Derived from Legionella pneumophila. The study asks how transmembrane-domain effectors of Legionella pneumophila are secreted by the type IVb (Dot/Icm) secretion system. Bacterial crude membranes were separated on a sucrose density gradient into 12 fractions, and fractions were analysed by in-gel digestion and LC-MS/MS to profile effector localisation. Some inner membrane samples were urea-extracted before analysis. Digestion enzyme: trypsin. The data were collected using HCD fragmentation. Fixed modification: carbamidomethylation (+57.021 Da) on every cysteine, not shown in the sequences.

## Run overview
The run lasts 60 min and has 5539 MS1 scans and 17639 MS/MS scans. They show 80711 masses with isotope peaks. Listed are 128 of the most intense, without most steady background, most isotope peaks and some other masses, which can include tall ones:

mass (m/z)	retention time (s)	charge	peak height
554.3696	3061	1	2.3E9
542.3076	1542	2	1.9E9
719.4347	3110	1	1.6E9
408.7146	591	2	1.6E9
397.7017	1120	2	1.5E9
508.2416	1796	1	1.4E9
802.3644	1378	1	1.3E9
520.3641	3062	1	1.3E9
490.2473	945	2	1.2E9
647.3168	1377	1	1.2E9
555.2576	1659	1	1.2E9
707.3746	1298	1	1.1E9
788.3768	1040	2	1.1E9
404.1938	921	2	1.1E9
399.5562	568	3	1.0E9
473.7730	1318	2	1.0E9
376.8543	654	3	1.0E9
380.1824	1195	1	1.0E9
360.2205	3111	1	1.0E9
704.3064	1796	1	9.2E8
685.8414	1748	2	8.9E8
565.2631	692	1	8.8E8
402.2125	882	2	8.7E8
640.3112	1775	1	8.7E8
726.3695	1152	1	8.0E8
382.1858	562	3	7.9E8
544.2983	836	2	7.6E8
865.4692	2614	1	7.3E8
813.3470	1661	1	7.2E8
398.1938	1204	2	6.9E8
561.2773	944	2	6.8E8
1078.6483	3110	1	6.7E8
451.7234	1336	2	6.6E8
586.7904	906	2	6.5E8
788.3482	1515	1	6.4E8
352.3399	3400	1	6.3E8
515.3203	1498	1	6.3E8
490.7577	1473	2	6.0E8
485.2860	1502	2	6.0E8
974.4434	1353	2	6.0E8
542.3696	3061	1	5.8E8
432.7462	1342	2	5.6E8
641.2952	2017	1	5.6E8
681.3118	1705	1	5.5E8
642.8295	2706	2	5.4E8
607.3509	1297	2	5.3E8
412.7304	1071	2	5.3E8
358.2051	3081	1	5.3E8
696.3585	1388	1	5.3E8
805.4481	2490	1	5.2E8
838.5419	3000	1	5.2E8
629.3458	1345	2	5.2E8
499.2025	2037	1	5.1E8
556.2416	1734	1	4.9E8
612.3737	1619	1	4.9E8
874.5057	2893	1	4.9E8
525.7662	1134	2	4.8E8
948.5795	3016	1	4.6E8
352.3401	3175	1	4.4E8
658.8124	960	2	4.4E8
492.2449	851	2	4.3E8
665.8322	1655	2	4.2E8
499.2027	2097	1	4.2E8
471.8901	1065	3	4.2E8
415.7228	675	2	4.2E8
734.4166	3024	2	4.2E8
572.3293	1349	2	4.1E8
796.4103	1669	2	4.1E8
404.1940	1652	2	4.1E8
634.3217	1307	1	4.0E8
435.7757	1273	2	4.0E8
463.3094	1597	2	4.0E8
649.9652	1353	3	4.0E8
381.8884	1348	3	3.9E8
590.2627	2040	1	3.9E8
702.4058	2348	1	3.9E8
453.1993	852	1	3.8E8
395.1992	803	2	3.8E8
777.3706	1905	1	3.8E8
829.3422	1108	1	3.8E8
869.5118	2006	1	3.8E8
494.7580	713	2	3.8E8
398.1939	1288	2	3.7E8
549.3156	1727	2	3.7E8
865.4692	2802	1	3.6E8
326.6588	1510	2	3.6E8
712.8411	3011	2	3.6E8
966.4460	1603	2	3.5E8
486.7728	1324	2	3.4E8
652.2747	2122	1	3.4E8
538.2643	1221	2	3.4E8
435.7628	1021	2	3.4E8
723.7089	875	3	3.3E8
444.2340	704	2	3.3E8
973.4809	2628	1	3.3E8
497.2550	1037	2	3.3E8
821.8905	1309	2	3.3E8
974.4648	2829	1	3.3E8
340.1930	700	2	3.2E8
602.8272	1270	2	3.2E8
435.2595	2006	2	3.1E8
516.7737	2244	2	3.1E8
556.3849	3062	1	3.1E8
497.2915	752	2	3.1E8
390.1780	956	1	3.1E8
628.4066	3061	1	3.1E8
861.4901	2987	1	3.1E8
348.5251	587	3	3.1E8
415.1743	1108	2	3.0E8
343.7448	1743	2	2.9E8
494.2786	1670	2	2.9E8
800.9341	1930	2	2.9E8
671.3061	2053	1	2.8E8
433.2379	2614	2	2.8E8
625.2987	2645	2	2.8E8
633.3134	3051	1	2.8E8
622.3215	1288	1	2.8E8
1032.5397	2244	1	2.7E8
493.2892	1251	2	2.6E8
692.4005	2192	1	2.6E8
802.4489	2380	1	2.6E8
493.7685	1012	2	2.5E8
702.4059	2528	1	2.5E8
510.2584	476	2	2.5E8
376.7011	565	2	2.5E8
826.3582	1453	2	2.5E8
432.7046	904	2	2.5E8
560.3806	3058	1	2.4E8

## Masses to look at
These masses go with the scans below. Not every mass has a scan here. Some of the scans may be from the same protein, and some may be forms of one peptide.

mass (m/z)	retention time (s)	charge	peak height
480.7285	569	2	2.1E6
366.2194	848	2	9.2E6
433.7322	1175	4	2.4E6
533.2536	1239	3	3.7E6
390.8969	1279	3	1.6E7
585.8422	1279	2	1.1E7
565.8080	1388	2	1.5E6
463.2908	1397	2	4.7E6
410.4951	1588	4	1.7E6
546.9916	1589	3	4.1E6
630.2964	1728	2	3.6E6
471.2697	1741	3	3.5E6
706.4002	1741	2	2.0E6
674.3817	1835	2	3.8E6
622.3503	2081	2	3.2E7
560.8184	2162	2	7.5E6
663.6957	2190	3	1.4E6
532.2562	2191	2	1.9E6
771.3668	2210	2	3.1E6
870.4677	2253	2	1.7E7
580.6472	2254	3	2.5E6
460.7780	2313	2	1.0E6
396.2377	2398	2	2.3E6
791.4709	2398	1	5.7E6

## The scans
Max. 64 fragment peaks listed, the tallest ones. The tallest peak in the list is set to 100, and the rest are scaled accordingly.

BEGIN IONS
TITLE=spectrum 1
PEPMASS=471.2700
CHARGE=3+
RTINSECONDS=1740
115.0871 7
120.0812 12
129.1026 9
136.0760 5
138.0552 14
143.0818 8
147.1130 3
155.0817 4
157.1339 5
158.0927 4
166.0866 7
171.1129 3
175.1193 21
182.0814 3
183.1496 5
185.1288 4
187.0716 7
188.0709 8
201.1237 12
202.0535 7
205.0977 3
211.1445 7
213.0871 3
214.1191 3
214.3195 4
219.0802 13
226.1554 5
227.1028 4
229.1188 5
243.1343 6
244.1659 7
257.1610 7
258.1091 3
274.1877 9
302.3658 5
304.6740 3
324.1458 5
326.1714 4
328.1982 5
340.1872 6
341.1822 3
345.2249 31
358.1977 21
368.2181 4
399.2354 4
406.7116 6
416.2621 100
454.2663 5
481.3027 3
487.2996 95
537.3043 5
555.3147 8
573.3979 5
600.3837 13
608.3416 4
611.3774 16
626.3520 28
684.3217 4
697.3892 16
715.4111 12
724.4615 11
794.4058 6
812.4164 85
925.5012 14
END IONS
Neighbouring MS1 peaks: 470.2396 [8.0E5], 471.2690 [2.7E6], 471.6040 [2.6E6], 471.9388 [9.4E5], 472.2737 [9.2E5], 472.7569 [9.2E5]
Annotation: 175.12 y1, 274.19 y2, 345.22 y3, 416.26 y4, 487.30 y5, 600.38 y6, 715.41 y7, 226.16 b2, 341.18 b3, 454.27 b4, 555.31 b5, 626.35 b6, 697.39 b7, 812.42 b8, 406.71 b8²⁺, 925.50 b9, 158.09 y1-NH3, 257.16 y2-NH3, 328.20 y3-NH3, 399.24 y4-NH3, 537.30 b5-H2O, 608.34 b6-H2O, 304.67 b6-H2O²⁺, 794.41 b8-H2O, 115.09 int AA-CO, 143.08 int AA, 157.13 int LA-CO, 171.11 int AV, 185.13 int LA, 187.07 int AD, 201.12 int DL-CO, 213.09 int PD, 214.12 int AAA, 229.12 int DL, 258.11 int AAD, 326.17 int PDL
Peptide: KPDLTAADLAAAVR
Probability: 99%
Lower-ranked matches: none close

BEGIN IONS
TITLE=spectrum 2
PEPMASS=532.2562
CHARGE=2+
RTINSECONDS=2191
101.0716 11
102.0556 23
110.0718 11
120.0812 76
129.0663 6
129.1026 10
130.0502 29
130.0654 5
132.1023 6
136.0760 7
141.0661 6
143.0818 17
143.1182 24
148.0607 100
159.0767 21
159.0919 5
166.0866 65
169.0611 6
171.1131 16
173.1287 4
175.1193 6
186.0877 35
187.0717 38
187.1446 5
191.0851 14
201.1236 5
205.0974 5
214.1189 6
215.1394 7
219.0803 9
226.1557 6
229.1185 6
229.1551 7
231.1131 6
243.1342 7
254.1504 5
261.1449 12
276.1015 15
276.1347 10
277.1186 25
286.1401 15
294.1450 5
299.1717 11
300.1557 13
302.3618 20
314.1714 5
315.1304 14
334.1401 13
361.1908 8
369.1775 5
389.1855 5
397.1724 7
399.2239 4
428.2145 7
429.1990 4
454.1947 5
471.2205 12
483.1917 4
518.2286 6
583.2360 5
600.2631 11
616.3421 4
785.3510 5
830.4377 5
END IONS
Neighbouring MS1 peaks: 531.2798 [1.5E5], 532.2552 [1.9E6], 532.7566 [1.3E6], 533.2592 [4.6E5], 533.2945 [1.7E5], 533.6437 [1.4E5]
Annotation: 148.06 y1, 261.14 y2, 219.08 b2, 276.10 b3, 389.19 b4, 518.23 b5, 130.05 y1-H2O, 243.13 y2-H2O, 300.16 y3-H2O, 429.20 y4-H2O, 785.35 b8-H2O, 191.09 a2, 361.19 a4, 286.14 int VEG, 399.22 int GIEV, 102.06 immonium E
Peptide: SMGIEVEGLE
Probability: 90%
Lower-ranked matches: none close

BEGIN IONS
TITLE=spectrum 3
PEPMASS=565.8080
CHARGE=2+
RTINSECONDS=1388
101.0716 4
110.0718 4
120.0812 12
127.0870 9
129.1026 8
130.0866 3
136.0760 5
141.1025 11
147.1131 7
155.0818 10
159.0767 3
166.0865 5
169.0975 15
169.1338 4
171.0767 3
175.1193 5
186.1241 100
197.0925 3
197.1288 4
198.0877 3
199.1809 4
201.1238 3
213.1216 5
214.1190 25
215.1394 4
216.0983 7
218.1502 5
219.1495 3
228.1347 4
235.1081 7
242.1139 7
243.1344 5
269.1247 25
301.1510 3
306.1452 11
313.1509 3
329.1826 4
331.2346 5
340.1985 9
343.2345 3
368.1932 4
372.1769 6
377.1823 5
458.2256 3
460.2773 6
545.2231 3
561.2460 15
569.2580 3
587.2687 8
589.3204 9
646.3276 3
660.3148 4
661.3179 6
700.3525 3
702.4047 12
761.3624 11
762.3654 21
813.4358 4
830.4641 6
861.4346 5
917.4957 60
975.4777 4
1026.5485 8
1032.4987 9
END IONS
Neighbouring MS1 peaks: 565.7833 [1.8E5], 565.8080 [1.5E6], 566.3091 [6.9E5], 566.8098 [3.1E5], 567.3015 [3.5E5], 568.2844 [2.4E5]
Annotation: 147.11 y1, 218.15 y2, 331.23 y3, 460.28 y4, 589.32 y5, 702.40 y6, 830.46 y7, 917.50 y8, 214.12 b2, 301.15 b3, 129.10 y1-H2O, 130.09 y1-NH3, 201.12 y2-NH3, 813.44 y7-NH3, 197.09 b2-NH3, 186.12 a2, 198.09 int SQ-H2O, 215.14 int LE-CO, 216.10 int SQ, 243.13 int LE, 329.18 int SQL, 372.18 int LEE, 458.23 int SQLE, 101.07 immonium Q
Peptide: NVSQLEEIAK
Probability: 99%
Lower-ranked matches: none close

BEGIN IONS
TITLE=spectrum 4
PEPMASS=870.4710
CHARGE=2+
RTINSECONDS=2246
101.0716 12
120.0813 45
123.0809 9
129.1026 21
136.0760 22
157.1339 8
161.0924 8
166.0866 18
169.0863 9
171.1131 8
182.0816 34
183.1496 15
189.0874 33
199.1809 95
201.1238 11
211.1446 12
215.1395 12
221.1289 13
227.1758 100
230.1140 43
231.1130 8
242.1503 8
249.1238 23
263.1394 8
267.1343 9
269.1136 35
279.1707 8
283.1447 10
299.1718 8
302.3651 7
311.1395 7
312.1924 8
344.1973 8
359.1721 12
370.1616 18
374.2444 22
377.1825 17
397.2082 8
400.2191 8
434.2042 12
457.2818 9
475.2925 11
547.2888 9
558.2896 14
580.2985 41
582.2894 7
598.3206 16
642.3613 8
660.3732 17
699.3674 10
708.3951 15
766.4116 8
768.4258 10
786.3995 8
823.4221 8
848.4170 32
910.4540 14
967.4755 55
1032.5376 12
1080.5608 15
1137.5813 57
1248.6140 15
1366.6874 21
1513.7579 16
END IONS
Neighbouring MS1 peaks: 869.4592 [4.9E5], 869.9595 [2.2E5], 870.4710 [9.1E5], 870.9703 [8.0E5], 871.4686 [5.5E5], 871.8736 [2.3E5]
Annotation: 182.08 y1, 269.11 y2, 370.16 y3, 580.30 y5, 708.40 y6, 823.42 y7, 910.45 y8, 967.48 y9, 1080.56 y10, 1137.58 y11, 1366.69 y13, 1513.76 y14, 227.18 b2, 374.24 b3, 475.29 b4, 660.37 b6, 1032.54 b10, 1248.61 y12-NH3, 457.28 b4-H2O, 642.36 b6-H2O, 199.18 a2, 161.09 int TS-CO, 171.11 int GL, 183.15 int PI-CO, 189.09 int TS, 211.14 int PI, 215.14 int IT, 221.13 int FT-CO, 230.11 int TQ, 231.11 int FT-H2O, 249.12 int FT, 299.17 int QGL, 312.19 int PIT, 359.17 int FTQ-H2O, 377.18 int FTQ, 400.22 int TQGL, 434.20 int FTQG, 101.07 immonium Q, 120.08 immonium F, 136.08 immonium Y
Peptide: IIFTQGLGSDKPITSY
Probability: 99%
Lower-ranked matches: none close

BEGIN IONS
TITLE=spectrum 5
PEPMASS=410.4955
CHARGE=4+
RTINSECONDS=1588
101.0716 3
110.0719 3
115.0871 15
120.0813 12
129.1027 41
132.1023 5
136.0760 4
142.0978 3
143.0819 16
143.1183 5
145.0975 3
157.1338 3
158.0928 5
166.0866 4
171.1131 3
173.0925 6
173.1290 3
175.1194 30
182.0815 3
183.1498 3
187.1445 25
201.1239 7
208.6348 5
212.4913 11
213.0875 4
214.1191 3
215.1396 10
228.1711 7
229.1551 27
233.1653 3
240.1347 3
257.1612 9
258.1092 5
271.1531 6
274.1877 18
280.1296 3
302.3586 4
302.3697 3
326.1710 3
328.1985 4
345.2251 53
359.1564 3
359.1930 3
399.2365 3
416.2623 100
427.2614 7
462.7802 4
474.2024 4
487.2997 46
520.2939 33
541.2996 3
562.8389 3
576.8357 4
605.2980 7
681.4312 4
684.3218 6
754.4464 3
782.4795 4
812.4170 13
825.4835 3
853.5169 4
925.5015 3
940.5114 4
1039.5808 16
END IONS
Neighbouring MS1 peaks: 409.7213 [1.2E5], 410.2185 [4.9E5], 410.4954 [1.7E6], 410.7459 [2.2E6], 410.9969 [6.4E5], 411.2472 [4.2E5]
Compared with scan 1, the neutral mass is about 227.16 Da heavier. Shared peaks include scan 1's y1, y2, y3, y4 and y5. Shifted by that mass, divided by the ion's charge: that scan's b4 to 681.43 (b6 here), b5 to 782.48 (b7 here), b6 to 853.52 (b8 here), b8 to 1039.58 (b10 here), b8²⁺ to 520.29 (b10²⁺ here).
Annotation: 175.12 y1, 274.19 y2, 345.23 y3, 416.26 y4, 208.63 y4²⁺, 487.30 y5, 228.17 b2, 681.43 b6, 782.48 b7, 853.52 b8, 427.26 b8²⁺, 462.78 b9²⁺, 1039.58 b10, 520.29 b10²⁺, 576.84 b11²⁺, 158.09 y1-NH3, 257.16 y2-NH3, 328.20 y3-NH3, 399.24 y4-NH3, 115.09 int AA-CO, 143.08 int AA, 143.12 int AV-CO, 145.10 int TA-CO, 171.11 int AV, 173.09 int TA, 187.14 int LT-CO, 213.09 int PD, 214.12 int AAA, 215.14 int LT, 258.11 int AAD, 326.17 int PDL, 359.16 int TAAD
Peptide: VKKPDLTAADLAAAVR
Probability: 98%
Lower-ranked matches: none close

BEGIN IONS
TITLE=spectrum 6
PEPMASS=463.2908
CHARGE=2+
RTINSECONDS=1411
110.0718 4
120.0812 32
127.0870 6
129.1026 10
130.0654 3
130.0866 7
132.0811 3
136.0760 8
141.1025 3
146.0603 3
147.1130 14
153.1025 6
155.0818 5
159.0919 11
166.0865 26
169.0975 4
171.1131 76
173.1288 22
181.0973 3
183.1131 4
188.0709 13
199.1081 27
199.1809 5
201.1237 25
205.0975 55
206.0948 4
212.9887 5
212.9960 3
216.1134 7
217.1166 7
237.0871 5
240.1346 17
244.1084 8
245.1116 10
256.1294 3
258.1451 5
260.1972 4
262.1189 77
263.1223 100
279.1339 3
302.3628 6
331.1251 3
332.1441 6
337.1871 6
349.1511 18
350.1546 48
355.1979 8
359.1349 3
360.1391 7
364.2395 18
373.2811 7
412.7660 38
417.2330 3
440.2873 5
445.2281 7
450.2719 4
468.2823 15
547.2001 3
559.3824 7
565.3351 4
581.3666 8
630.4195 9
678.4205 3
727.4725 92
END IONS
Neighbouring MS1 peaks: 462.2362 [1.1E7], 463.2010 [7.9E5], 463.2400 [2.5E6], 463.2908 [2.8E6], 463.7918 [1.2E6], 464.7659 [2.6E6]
Annotation: 147.11 y1, 260.20 y2, 373.28 y3, 559.38 y5, 630.42 y6, 727.47 y7, 364.24 y7²⁺, 412.77 y8²⁺, 199.11 b2, 129.10 y1-H2O, 130.09 y1-NH3, 181.10 b2-H2O, 171.11 a2, 240.13 int ASV-H2O, 256.13 int PAS, 258.15 int ASV, 355.20 int PASV, 468.28 int PASVL, 565.34 int PPASVL, 581.37 int PASVLL
Peptide: TPPASVLLK
Probability: 99%
Lower-ranked matches: none close

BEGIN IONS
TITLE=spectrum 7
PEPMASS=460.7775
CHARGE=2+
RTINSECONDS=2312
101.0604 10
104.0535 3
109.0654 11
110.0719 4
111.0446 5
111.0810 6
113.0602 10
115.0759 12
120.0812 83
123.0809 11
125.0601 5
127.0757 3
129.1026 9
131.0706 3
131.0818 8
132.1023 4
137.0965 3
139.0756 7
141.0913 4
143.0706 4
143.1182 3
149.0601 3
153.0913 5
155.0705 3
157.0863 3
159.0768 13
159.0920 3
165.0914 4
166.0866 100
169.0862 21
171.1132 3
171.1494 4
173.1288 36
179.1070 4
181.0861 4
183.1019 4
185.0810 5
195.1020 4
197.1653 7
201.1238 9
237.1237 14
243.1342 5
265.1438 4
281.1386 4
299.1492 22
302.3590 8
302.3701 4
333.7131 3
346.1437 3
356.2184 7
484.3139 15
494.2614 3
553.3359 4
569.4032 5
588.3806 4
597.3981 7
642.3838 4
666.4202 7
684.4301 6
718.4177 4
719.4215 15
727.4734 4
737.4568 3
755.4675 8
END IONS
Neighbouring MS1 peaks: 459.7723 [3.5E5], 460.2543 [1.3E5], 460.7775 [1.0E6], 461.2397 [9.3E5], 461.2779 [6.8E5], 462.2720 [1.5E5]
Annotation: 166.09 y1, 237.12 y2, 484.31 b4, 597.40 b5, 684.43 b6, 755.47 b7, 666.42 b6-H2O, 333.71 b6-H2O²⁺, 737.46 b7-H2O, 569.40 a5, 727.47 a7, 131.08 int SA-CO, 159.08 int SA, 173.13 int IS-CO, 201.12 int IS, 243.13 int IE, 356.22 int IEL, 120.08 immonium F
Peptide: KIELISAF
Probability: 95%
Lower-ranked matches: none close

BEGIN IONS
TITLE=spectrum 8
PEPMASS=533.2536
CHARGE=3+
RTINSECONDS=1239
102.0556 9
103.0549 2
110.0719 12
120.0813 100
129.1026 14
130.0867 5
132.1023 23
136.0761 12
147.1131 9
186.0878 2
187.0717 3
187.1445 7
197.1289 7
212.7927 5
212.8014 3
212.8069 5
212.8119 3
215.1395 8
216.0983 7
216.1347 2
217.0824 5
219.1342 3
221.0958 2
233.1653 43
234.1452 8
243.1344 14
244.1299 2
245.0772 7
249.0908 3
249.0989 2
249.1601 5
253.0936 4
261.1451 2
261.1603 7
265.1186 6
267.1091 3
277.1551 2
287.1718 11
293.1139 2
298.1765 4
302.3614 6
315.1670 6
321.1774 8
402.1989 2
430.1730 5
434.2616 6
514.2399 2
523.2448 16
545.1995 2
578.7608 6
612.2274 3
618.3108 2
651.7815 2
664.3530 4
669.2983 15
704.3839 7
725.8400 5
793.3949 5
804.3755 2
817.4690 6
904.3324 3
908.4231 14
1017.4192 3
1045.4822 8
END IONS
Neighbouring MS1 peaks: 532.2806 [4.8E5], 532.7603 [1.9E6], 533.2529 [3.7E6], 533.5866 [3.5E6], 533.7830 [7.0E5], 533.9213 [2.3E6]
Annotation: 147.11 y1, 234.15 y2, 321.18 y3, 434.26 y4, 664.35 y6, 793.39 y7, 908.42 y8, 1045.48 y9, 523.24 y9²⁺, 669.30 y11²⁺, 725.84 y12²⁺, 261.16 b2, 129.10 y1-H2O, 130.09 y1-NH3, 216.13 y2-H2O, 514.24 y9-H2O²⁺, 578.76 y10-H2O²⁺, 233.17 a2, 215.14 int EL-CO, 217.08 int DE-CO, 243.13 int EL, 245.08 int DE, 249.10 int EH-H2O, 249.16 int LY-CO, 253.09 int HD, 265.12 int YE-CO, 267.11 int EH, 277.16 int LY, 293.11 int YE, 430.17 int YEH, 545.20 int YEHD, 102.06 immonium E, 110.07 immonium H, 120.08 immonium F, 136.08 immonium Y
Peptide: FLYEHDETELSSK
Probability: 99%
Lower-ranked matches: none close

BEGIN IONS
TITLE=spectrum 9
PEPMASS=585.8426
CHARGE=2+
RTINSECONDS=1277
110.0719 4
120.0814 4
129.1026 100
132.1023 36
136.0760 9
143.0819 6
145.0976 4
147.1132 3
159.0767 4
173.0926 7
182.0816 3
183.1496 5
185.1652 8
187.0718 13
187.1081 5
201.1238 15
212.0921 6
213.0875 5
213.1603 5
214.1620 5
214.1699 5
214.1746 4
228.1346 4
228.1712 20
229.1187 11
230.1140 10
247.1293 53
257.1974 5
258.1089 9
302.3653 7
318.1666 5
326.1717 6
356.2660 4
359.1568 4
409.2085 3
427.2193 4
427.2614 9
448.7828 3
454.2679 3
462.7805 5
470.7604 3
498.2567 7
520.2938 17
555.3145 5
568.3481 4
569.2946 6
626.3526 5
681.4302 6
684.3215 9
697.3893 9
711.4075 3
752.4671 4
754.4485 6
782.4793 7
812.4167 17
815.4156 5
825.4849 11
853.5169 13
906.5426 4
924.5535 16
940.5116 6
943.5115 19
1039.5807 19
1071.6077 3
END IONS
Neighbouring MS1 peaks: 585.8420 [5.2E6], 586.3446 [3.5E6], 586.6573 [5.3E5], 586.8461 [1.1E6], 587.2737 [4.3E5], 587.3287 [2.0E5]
Relative to scan 5, the neutral mass is about 468.28 Da lighter. Recurring here: scan 5's b2, b6, b7, b8, b8²⁺, b9²⁺, b10 and b10²⁺.
Annotation: 132.10 y1, 247.13 y2, 318.17 y3, 815.42 y8, 943.51 y9, 1071.61 y10, 228.17 b2, 356.27 b3, 568.35 b5, 681.43 b6, 782.48 b7, 853.52 b8, 427.26 b8²⁺, 924.55 b9, 462.78 b9²⁺, 1039.58 b10, 520.29 b10²⁺, 229.12 y2-H2O, 906.54 b9-H2O, 454.27 b9-NH3²⁺, 143.08 int AA, 145.10 int TA-CO, 159.08 int AD-CO, 173.09 int TA, 187.07 int AD, 213.09 int PD, 257.20 int KK, 258.11 int AAD, 326.17 int PDL, 359.16 int TAAD, 427.22 int PDLT, 498.26 int PDLTA, 569.29 int PDLTAA
Peptide: VKKPDLTAADL
Probability: 99%
Lower-ranked matches: none close

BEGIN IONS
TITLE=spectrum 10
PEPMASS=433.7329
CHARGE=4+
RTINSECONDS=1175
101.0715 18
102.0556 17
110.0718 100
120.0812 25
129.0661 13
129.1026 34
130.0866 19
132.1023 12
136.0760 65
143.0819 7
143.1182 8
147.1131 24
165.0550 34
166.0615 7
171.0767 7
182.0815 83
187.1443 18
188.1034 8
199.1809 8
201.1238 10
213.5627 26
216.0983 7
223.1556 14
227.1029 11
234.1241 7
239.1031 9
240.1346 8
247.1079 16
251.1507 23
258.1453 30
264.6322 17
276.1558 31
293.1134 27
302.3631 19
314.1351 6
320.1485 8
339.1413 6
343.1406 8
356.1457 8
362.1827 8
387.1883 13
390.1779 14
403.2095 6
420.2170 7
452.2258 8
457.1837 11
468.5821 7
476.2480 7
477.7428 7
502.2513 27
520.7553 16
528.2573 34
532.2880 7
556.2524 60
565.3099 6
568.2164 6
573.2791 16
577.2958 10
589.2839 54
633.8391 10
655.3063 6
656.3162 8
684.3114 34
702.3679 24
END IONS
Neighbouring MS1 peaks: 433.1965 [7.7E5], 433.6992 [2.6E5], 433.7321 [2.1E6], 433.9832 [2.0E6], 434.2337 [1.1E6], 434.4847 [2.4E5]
Annotation: 147.11 y1, 276.16 y2, 502.25 y4, 589.28 y5, 702.37 y6, 420.22 y7²⁺, 520.76 y9²⁺, 577.30 y10²⁺, 633.84 y11²⁺, 468.58 y12³⁺, 216.10 b2, 129.10 y1-H2O, 130.09 y1-NH3, 258.15 y2-H2O, 387.19 y3-H2O, 188.10 a2, 314.14 int SPE, 339.14 int SNH, 356.15 int PEE, 452.23 int LSNH, 102.06 immonium E, 110.07 immonium H
Peptide: NTIHILSNHLSPEEK
Probability: 50%
Lower-ranked matches: NTIHILSNHISPEEK (confidence 50%)
The I/L forms fit the peaks equally well.

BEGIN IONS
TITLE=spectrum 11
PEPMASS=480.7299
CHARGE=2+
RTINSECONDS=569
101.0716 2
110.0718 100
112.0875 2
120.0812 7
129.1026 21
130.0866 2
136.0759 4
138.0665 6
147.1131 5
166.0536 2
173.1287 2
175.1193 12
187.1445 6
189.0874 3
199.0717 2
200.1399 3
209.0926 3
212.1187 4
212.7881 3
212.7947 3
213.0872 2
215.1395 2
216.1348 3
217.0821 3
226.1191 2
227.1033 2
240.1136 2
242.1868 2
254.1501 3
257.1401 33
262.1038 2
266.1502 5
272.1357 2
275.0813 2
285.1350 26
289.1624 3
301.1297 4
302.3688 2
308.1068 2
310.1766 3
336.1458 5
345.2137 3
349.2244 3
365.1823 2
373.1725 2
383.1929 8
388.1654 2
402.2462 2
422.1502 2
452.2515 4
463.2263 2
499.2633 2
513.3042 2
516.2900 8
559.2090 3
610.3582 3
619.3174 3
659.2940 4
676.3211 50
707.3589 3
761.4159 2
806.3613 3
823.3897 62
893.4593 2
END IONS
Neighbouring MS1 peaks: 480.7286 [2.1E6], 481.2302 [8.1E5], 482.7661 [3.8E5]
Annotation: 175.12 y1, 289.16 y2, 402.25 y3, 516.29 y4, 676.32 y5, 823.39 y6, 285.14 b2, 559.21 b4, 272.14 y2-NH3, 499.26 y4-NH3, 659.29 y5-NH3, 806.36 y6-NH3, 257.14 a2, 275.08 int CN, 308.11 int FC, 388.17 int CNI, 422.15 int FCN, 110.07 immonium H, 112.09 immonium R-NH3, 120.08 immonium F
Peptide: HFCNINR
Probability: 99%
Lower-ranked matches: none close

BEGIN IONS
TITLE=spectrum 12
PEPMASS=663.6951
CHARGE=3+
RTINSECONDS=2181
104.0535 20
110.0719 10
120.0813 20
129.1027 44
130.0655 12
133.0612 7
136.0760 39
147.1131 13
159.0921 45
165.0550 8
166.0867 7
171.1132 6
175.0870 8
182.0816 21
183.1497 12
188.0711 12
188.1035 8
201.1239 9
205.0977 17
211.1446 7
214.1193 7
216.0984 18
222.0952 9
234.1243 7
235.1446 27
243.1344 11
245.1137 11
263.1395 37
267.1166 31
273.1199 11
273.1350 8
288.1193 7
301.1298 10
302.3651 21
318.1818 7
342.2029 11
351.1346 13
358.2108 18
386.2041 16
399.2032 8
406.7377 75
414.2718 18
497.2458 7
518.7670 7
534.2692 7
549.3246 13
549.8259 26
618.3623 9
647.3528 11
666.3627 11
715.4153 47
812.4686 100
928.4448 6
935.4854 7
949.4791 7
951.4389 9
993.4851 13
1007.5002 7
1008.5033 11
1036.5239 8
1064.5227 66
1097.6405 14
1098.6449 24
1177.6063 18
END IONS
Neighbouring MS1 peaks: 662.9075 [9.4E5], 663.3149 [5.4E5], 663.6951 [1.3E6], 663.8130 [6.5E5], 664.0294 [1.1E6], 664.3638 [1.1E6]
Annotation: 147.11 y1, 414.27 y4, 618.36 y6, 715.42 y7, 358.21 y7²⁺, 812.47 y8, 406.74 y8²⁺, 171.11 b2, 534.27 b5, 647.35 b6, 993.49 b10, 497.25 b10²⁺, 1064.52 b11, 1177.61 b12, 129.10 y1-H2O, 1036.52 a11, 183.15 int LP-CO, 205.10 int GF, 211.14 int LP, 216.10 int ASG, 399.20 int PPGF, 104.05 immonium M, 110.07 immonium H, 120.08 immonium F
Peptide: IGPEHIMASGALPPGFPAVK
Probability: 99%
Lower-ranked matches: none close

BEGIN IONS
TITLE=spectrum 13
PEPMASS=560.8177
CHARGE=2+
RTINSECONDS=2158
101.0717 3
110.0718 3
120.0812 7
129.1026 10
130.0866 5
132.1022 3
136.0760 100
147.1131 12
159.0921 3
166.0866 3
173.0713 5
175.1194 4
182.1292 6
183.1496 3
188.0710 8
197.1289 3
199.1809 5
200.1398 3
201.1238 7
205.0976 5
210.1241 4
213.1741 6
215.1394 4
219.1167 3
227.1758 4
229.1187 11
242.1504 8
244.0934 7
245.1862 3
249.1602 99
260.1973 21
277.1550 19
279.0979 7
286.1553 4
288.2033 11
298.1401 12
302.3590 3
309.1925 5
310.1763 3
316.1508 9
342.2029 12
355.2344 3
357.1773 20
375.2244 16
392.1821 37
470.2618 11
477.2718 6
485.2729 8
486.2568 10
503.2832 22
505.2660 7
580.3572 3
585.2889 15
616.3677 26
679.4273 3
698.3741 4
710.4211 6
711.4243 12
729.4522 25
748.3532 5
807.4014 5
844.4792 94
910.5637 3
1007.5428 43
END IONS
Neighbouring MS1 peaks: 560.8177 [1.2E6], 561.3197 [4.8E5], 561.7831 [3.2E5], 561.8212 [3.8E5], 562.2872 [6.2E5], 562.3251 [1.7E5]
Annotation: 147.11 y1, 260.20 y2, 375.22 y3, 503.28 y4, 616.37 y5, 729.45 y6, 844.48 y7, 1007.54 y8, 277.16 b2, 392.18 b3, 505.27 b4, 129.10 y1-H2O, 130.09 y1-NH3, 485.27 y4-H2O, 486.26 y4-NH3, 249.16 a2, 477.27 a4, 199.18 int LI-CO, 201.12 int DL-CO, 227.18 int LI, 229.12 int DL, 242.15 int IQ, 244.09 int QD, 279.10 int YD, 342.20 int DLI, 355.23 int LIQ, 357.18 int IQD, 470.26 int DLIQ, 101.07 immonium Q, 136.08 immonium Y
Peptide: IYDLIQDIK
Probability: 99%
Lower-ranked matches: none close

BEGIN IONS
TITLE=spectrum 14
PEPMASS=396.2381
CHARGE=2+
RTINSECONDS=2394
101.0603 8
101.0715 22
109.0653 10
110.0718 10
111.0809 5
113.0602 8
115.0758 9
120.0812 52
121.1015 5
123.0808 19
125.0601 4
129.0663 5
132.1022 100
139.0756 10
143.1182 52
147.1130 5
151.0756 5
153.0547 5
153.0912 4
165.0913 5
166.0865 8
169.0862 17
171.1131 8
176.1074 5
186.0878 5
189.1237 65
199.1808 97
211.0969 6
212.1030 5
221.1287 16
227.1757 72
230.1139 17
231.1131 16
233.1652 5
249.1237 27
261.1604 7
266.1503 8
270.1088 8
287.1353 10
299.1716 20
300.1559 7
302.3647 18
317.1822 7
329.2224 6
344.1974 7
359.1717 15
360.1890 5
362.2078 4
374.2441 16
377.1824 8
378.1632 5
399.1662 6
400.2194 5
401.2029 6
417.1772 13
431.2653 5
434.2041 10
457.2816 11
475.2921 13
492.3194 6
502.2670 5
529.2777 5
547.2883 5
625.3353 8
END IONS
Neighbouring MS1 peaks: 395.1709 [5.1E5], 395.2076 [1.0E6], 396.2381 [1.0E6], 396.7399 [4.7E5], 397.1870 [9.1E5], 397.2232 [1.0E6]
Relative to scan 4, this peptide measures about 948.47 Da lighter. Shared peaks include that scan's b2, b3 and b4.
Annotation: 132.10 y1, 189.12 y2, 317.18 y3, 227.18 b2, 374.24 b3, 475.29 b4, 171.11 y2-H2O, 299.17 y3-H2O, 300.16 y3-NH3, 400.22 y4-H2O, 401.20 y4-NH3, 547.29 y5-H2O, 457.28 b4-H2O, 199.18 a2, 186.09 int QG, 212.10 int TQ-H2O, 221.13 int FT-CO, 230.11 int TQ, 231.11 int FT-H2O, 233.17 int IF-CO, 249.12 int FT, 261.16 int IF, 287.14 int TQG, 344.20 int IFT-H2O, 359.17 int FTQ-H2O, 362.21 int IFT, 377.18 int FTQ, 434.20 int FTQG, 101.07 immonium Q, 120.08 immonium F
Peptide: IIFTQGL
Probability: 98%
Lower-ranked matches: none close

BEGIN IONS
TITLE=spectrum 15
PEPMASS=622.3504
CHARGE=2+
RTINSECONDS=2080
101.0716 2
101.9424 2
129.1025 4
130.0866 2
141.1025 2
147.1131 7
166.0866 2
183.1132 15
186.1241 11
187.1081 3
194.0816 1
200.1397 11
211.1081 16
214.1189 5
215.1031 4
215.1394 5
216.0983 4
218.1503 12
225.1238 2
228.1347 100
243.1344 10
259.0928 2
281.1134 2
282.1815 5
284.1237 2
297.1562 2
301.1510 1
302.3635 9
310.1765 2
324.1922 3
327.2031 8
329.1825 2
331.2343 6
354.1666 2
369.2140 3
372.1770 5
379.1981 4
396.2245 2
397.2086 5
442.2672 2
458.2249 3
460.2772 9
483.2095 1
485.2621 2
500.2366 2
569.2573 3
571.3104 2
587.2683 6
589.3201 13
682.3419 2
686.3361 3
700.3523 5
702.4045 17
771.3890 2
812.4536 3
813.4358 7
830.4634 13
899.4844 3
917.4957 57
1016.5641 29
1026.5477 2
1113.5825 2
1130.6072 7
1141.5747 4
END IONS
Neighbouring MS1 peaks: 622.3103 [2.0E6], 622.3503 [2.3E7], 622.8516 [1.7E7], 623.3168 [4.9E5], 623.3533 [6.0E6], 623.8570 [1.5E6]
Compared with scan 3, the neutral mass is about 113.08 Da heavier. The peaks in common include scan 3's y1, y2, y3, y4, y5, y6, y7 and y8. Moved by the same mass: that scan's b2 to 327.20 (b3 here).
Annotation: 147.11 y1, 218.15 y2, 331.23 y3, 460.28 y4, 589.32 y5, 702.40 y6, 830.46 y7, 917.50 y8, 1016.56 y9, 1130.61 y10, 228.13 b2, 327.20 b3, 1026.55 b9, 129.10 y1-H2O, 130.09 y1-NH3, 442.27 y4-H2O, 571.31 y5-H2O, 812.45 y7-H2O, 813.44 y7-NH3, 899.48 y8-H2O, 1113.58 y10-NH3, 211.11 b2-NH3, 310.18 b3-NH3, 396.22 b4-H2O, 397.21 b4-NH3, 200.14 a2, 186.12 int NV-CO, 187.11 int VS, 214.12 int NV, 215.14 int LE-CO, 216.10 int SQ, 225.12 int LE-H2O, 243.13 int LE, 259.09 int EE, 301.15 int NVS, 329.18 int SQL, 354.17 int LEE-H2O, 372.18 int LEE, 458.22 int SQLE, 485.26 int LEEI, 500.24 int QLEE, 101.07 immonium Q
Peptide: LNVSQLEEIAK
Probability: 99%
Lower-ranked matches: none close

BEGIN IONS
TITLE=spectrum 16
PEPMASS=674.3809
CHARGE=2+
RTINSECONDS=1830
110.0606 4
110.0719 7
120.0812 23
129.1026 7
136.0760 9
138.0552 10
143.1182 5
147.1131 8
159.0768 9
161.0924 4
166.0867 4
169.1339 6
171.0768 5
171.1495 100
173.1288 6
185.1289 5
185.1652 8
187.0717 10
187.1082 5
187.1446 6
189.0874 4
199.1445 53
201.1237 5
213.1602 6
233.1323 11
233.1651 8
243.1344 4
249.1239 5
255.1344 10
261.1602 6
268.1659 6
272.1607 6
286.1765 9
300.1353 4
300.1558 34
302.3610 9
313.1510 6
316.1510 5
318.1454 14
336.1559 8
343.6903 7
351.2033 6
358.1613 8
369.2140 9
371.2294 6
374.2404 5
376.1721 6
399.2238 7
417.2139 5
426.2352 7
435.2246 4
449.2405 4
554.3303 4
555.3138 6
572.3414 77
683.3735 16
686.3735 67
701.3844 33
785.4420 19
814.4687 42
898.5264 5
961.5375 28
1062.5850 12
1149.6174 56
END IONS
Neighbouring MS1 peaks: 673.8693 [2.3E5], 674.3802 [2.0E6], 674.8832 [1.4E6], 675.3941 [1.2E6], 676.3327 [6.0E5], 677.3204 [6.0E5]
Annotation: 147.11 y1, 374.24 y3, 572.34 y5, 701.38 y6, 814.47 y7, 961.54 y8, 1062.59 y9, 1149.62 y10, 199.14 b2, 286.18 b3, 129.10 y1-H2O, 554.33 y5-H2O, 555.31 y5-NH3, 683.37 y6-H2O, 399.22 y7-NH3²⁺, 268.17 b3-H2O, 369.21 b4-H2O, 171.15 a2, 161.09 int ST-CO, 171.08 int ST-H2O, 187.11 int VS, 189.09 int ST, 233.17 int FI-CO, 243.13 int IE, 249.12 int TF, 261.16 int FI, 313.15 int PTN, 318.15 int STF-H2O, 336.16 int STF, 426.24 int PTNL, 435.22 int VSTF, 449.24 int STFI, 120.08 immonium F
Peptide: VVSTFIEPTNLK
Probability: 99%
Lower-ranked matches: none close

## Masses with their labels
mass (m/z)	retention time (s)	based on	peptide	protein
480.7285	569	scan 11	HFCNINR	lag-1
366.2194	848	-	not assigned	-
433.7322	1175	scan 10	NTIHILSNHLSPEEK (I or L uncertain)	Uncharacterized protein (A0A2S6EX27)
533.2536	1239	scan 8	FLYEHDETELSSK	Uncharacterized protein (A0A2S6EX27)
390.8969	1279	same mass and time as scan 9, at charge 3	VKKPDLTAADL	rplK
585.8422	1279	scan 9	VKKPDLTAADL	rplK
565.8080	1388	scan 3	NVSQLEEIAK	rplK
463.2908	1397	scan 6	TPPASVLLK	rplK
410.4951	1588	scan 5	VKKPDLTAADLAAAVR	rplK
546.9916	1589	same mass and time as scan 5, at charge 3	VKKPDLTAADLAAAVR	rplK
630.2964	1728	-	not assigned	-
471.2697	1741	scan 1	KPDLTAADLAAAVR	rplK
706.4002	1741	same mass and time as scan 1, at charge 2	KPDLTAADLAAAVR	rplK
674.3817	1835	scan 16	VVSTFIEPTNLK	lag-1
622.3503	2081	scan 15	LNVSQLEEIAK	rplK
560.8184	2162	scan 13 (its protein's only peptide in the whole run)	IYDLIQDIK	O-antigen biosynthesis protein (A0A2S6F1P0) (rests on one peptide)
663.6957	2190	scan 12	IGPEHIMASGALPPGFPAVK	Uncharacterized protein (A0A2S6EX27)
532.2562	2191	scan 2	SMGIEVEGLE	rplK
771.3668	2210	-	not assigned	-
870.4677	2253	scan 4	IIFTQGLGSDKPITSY	lphA
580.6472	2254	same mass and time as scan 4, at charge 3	IIFTQGLGSDKPITSY	lphA
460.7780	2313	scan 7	KIELISAF	lag-1
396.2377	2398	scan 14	IIFTQGL	lphA
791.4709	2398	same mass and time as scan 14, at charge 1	IIFTQGL	lphA

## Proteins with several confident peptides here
- Scans 1, 2, 3, 5, 6, 9 and 15: 7 peptides of Large ribosomal subunit protein uL11 (rplK, Q5ZYQ4). These scans cover residues 73-81, 101-127 and 135-144 of its 144 residues.
- Scans 4 and 14: 2 peptides of LphA (DotK) (lphA, O53086). These scans cover residues 153-168 of its 189 residues.
- Scans 7, 11 and 16: 3 peptides of O-acetyltransferase (lag-1, Q8KMM3). These scans cover residues 207-213, 273-280 and 298-309 of its 357 residues.
- Scans 8, 10 and 12: 3 peptides of Uncharacterized protein (C3928_11800, A0A2S6EX27). These scans cover residues 186-205, 283-297 and 319-331 of its 386 residues.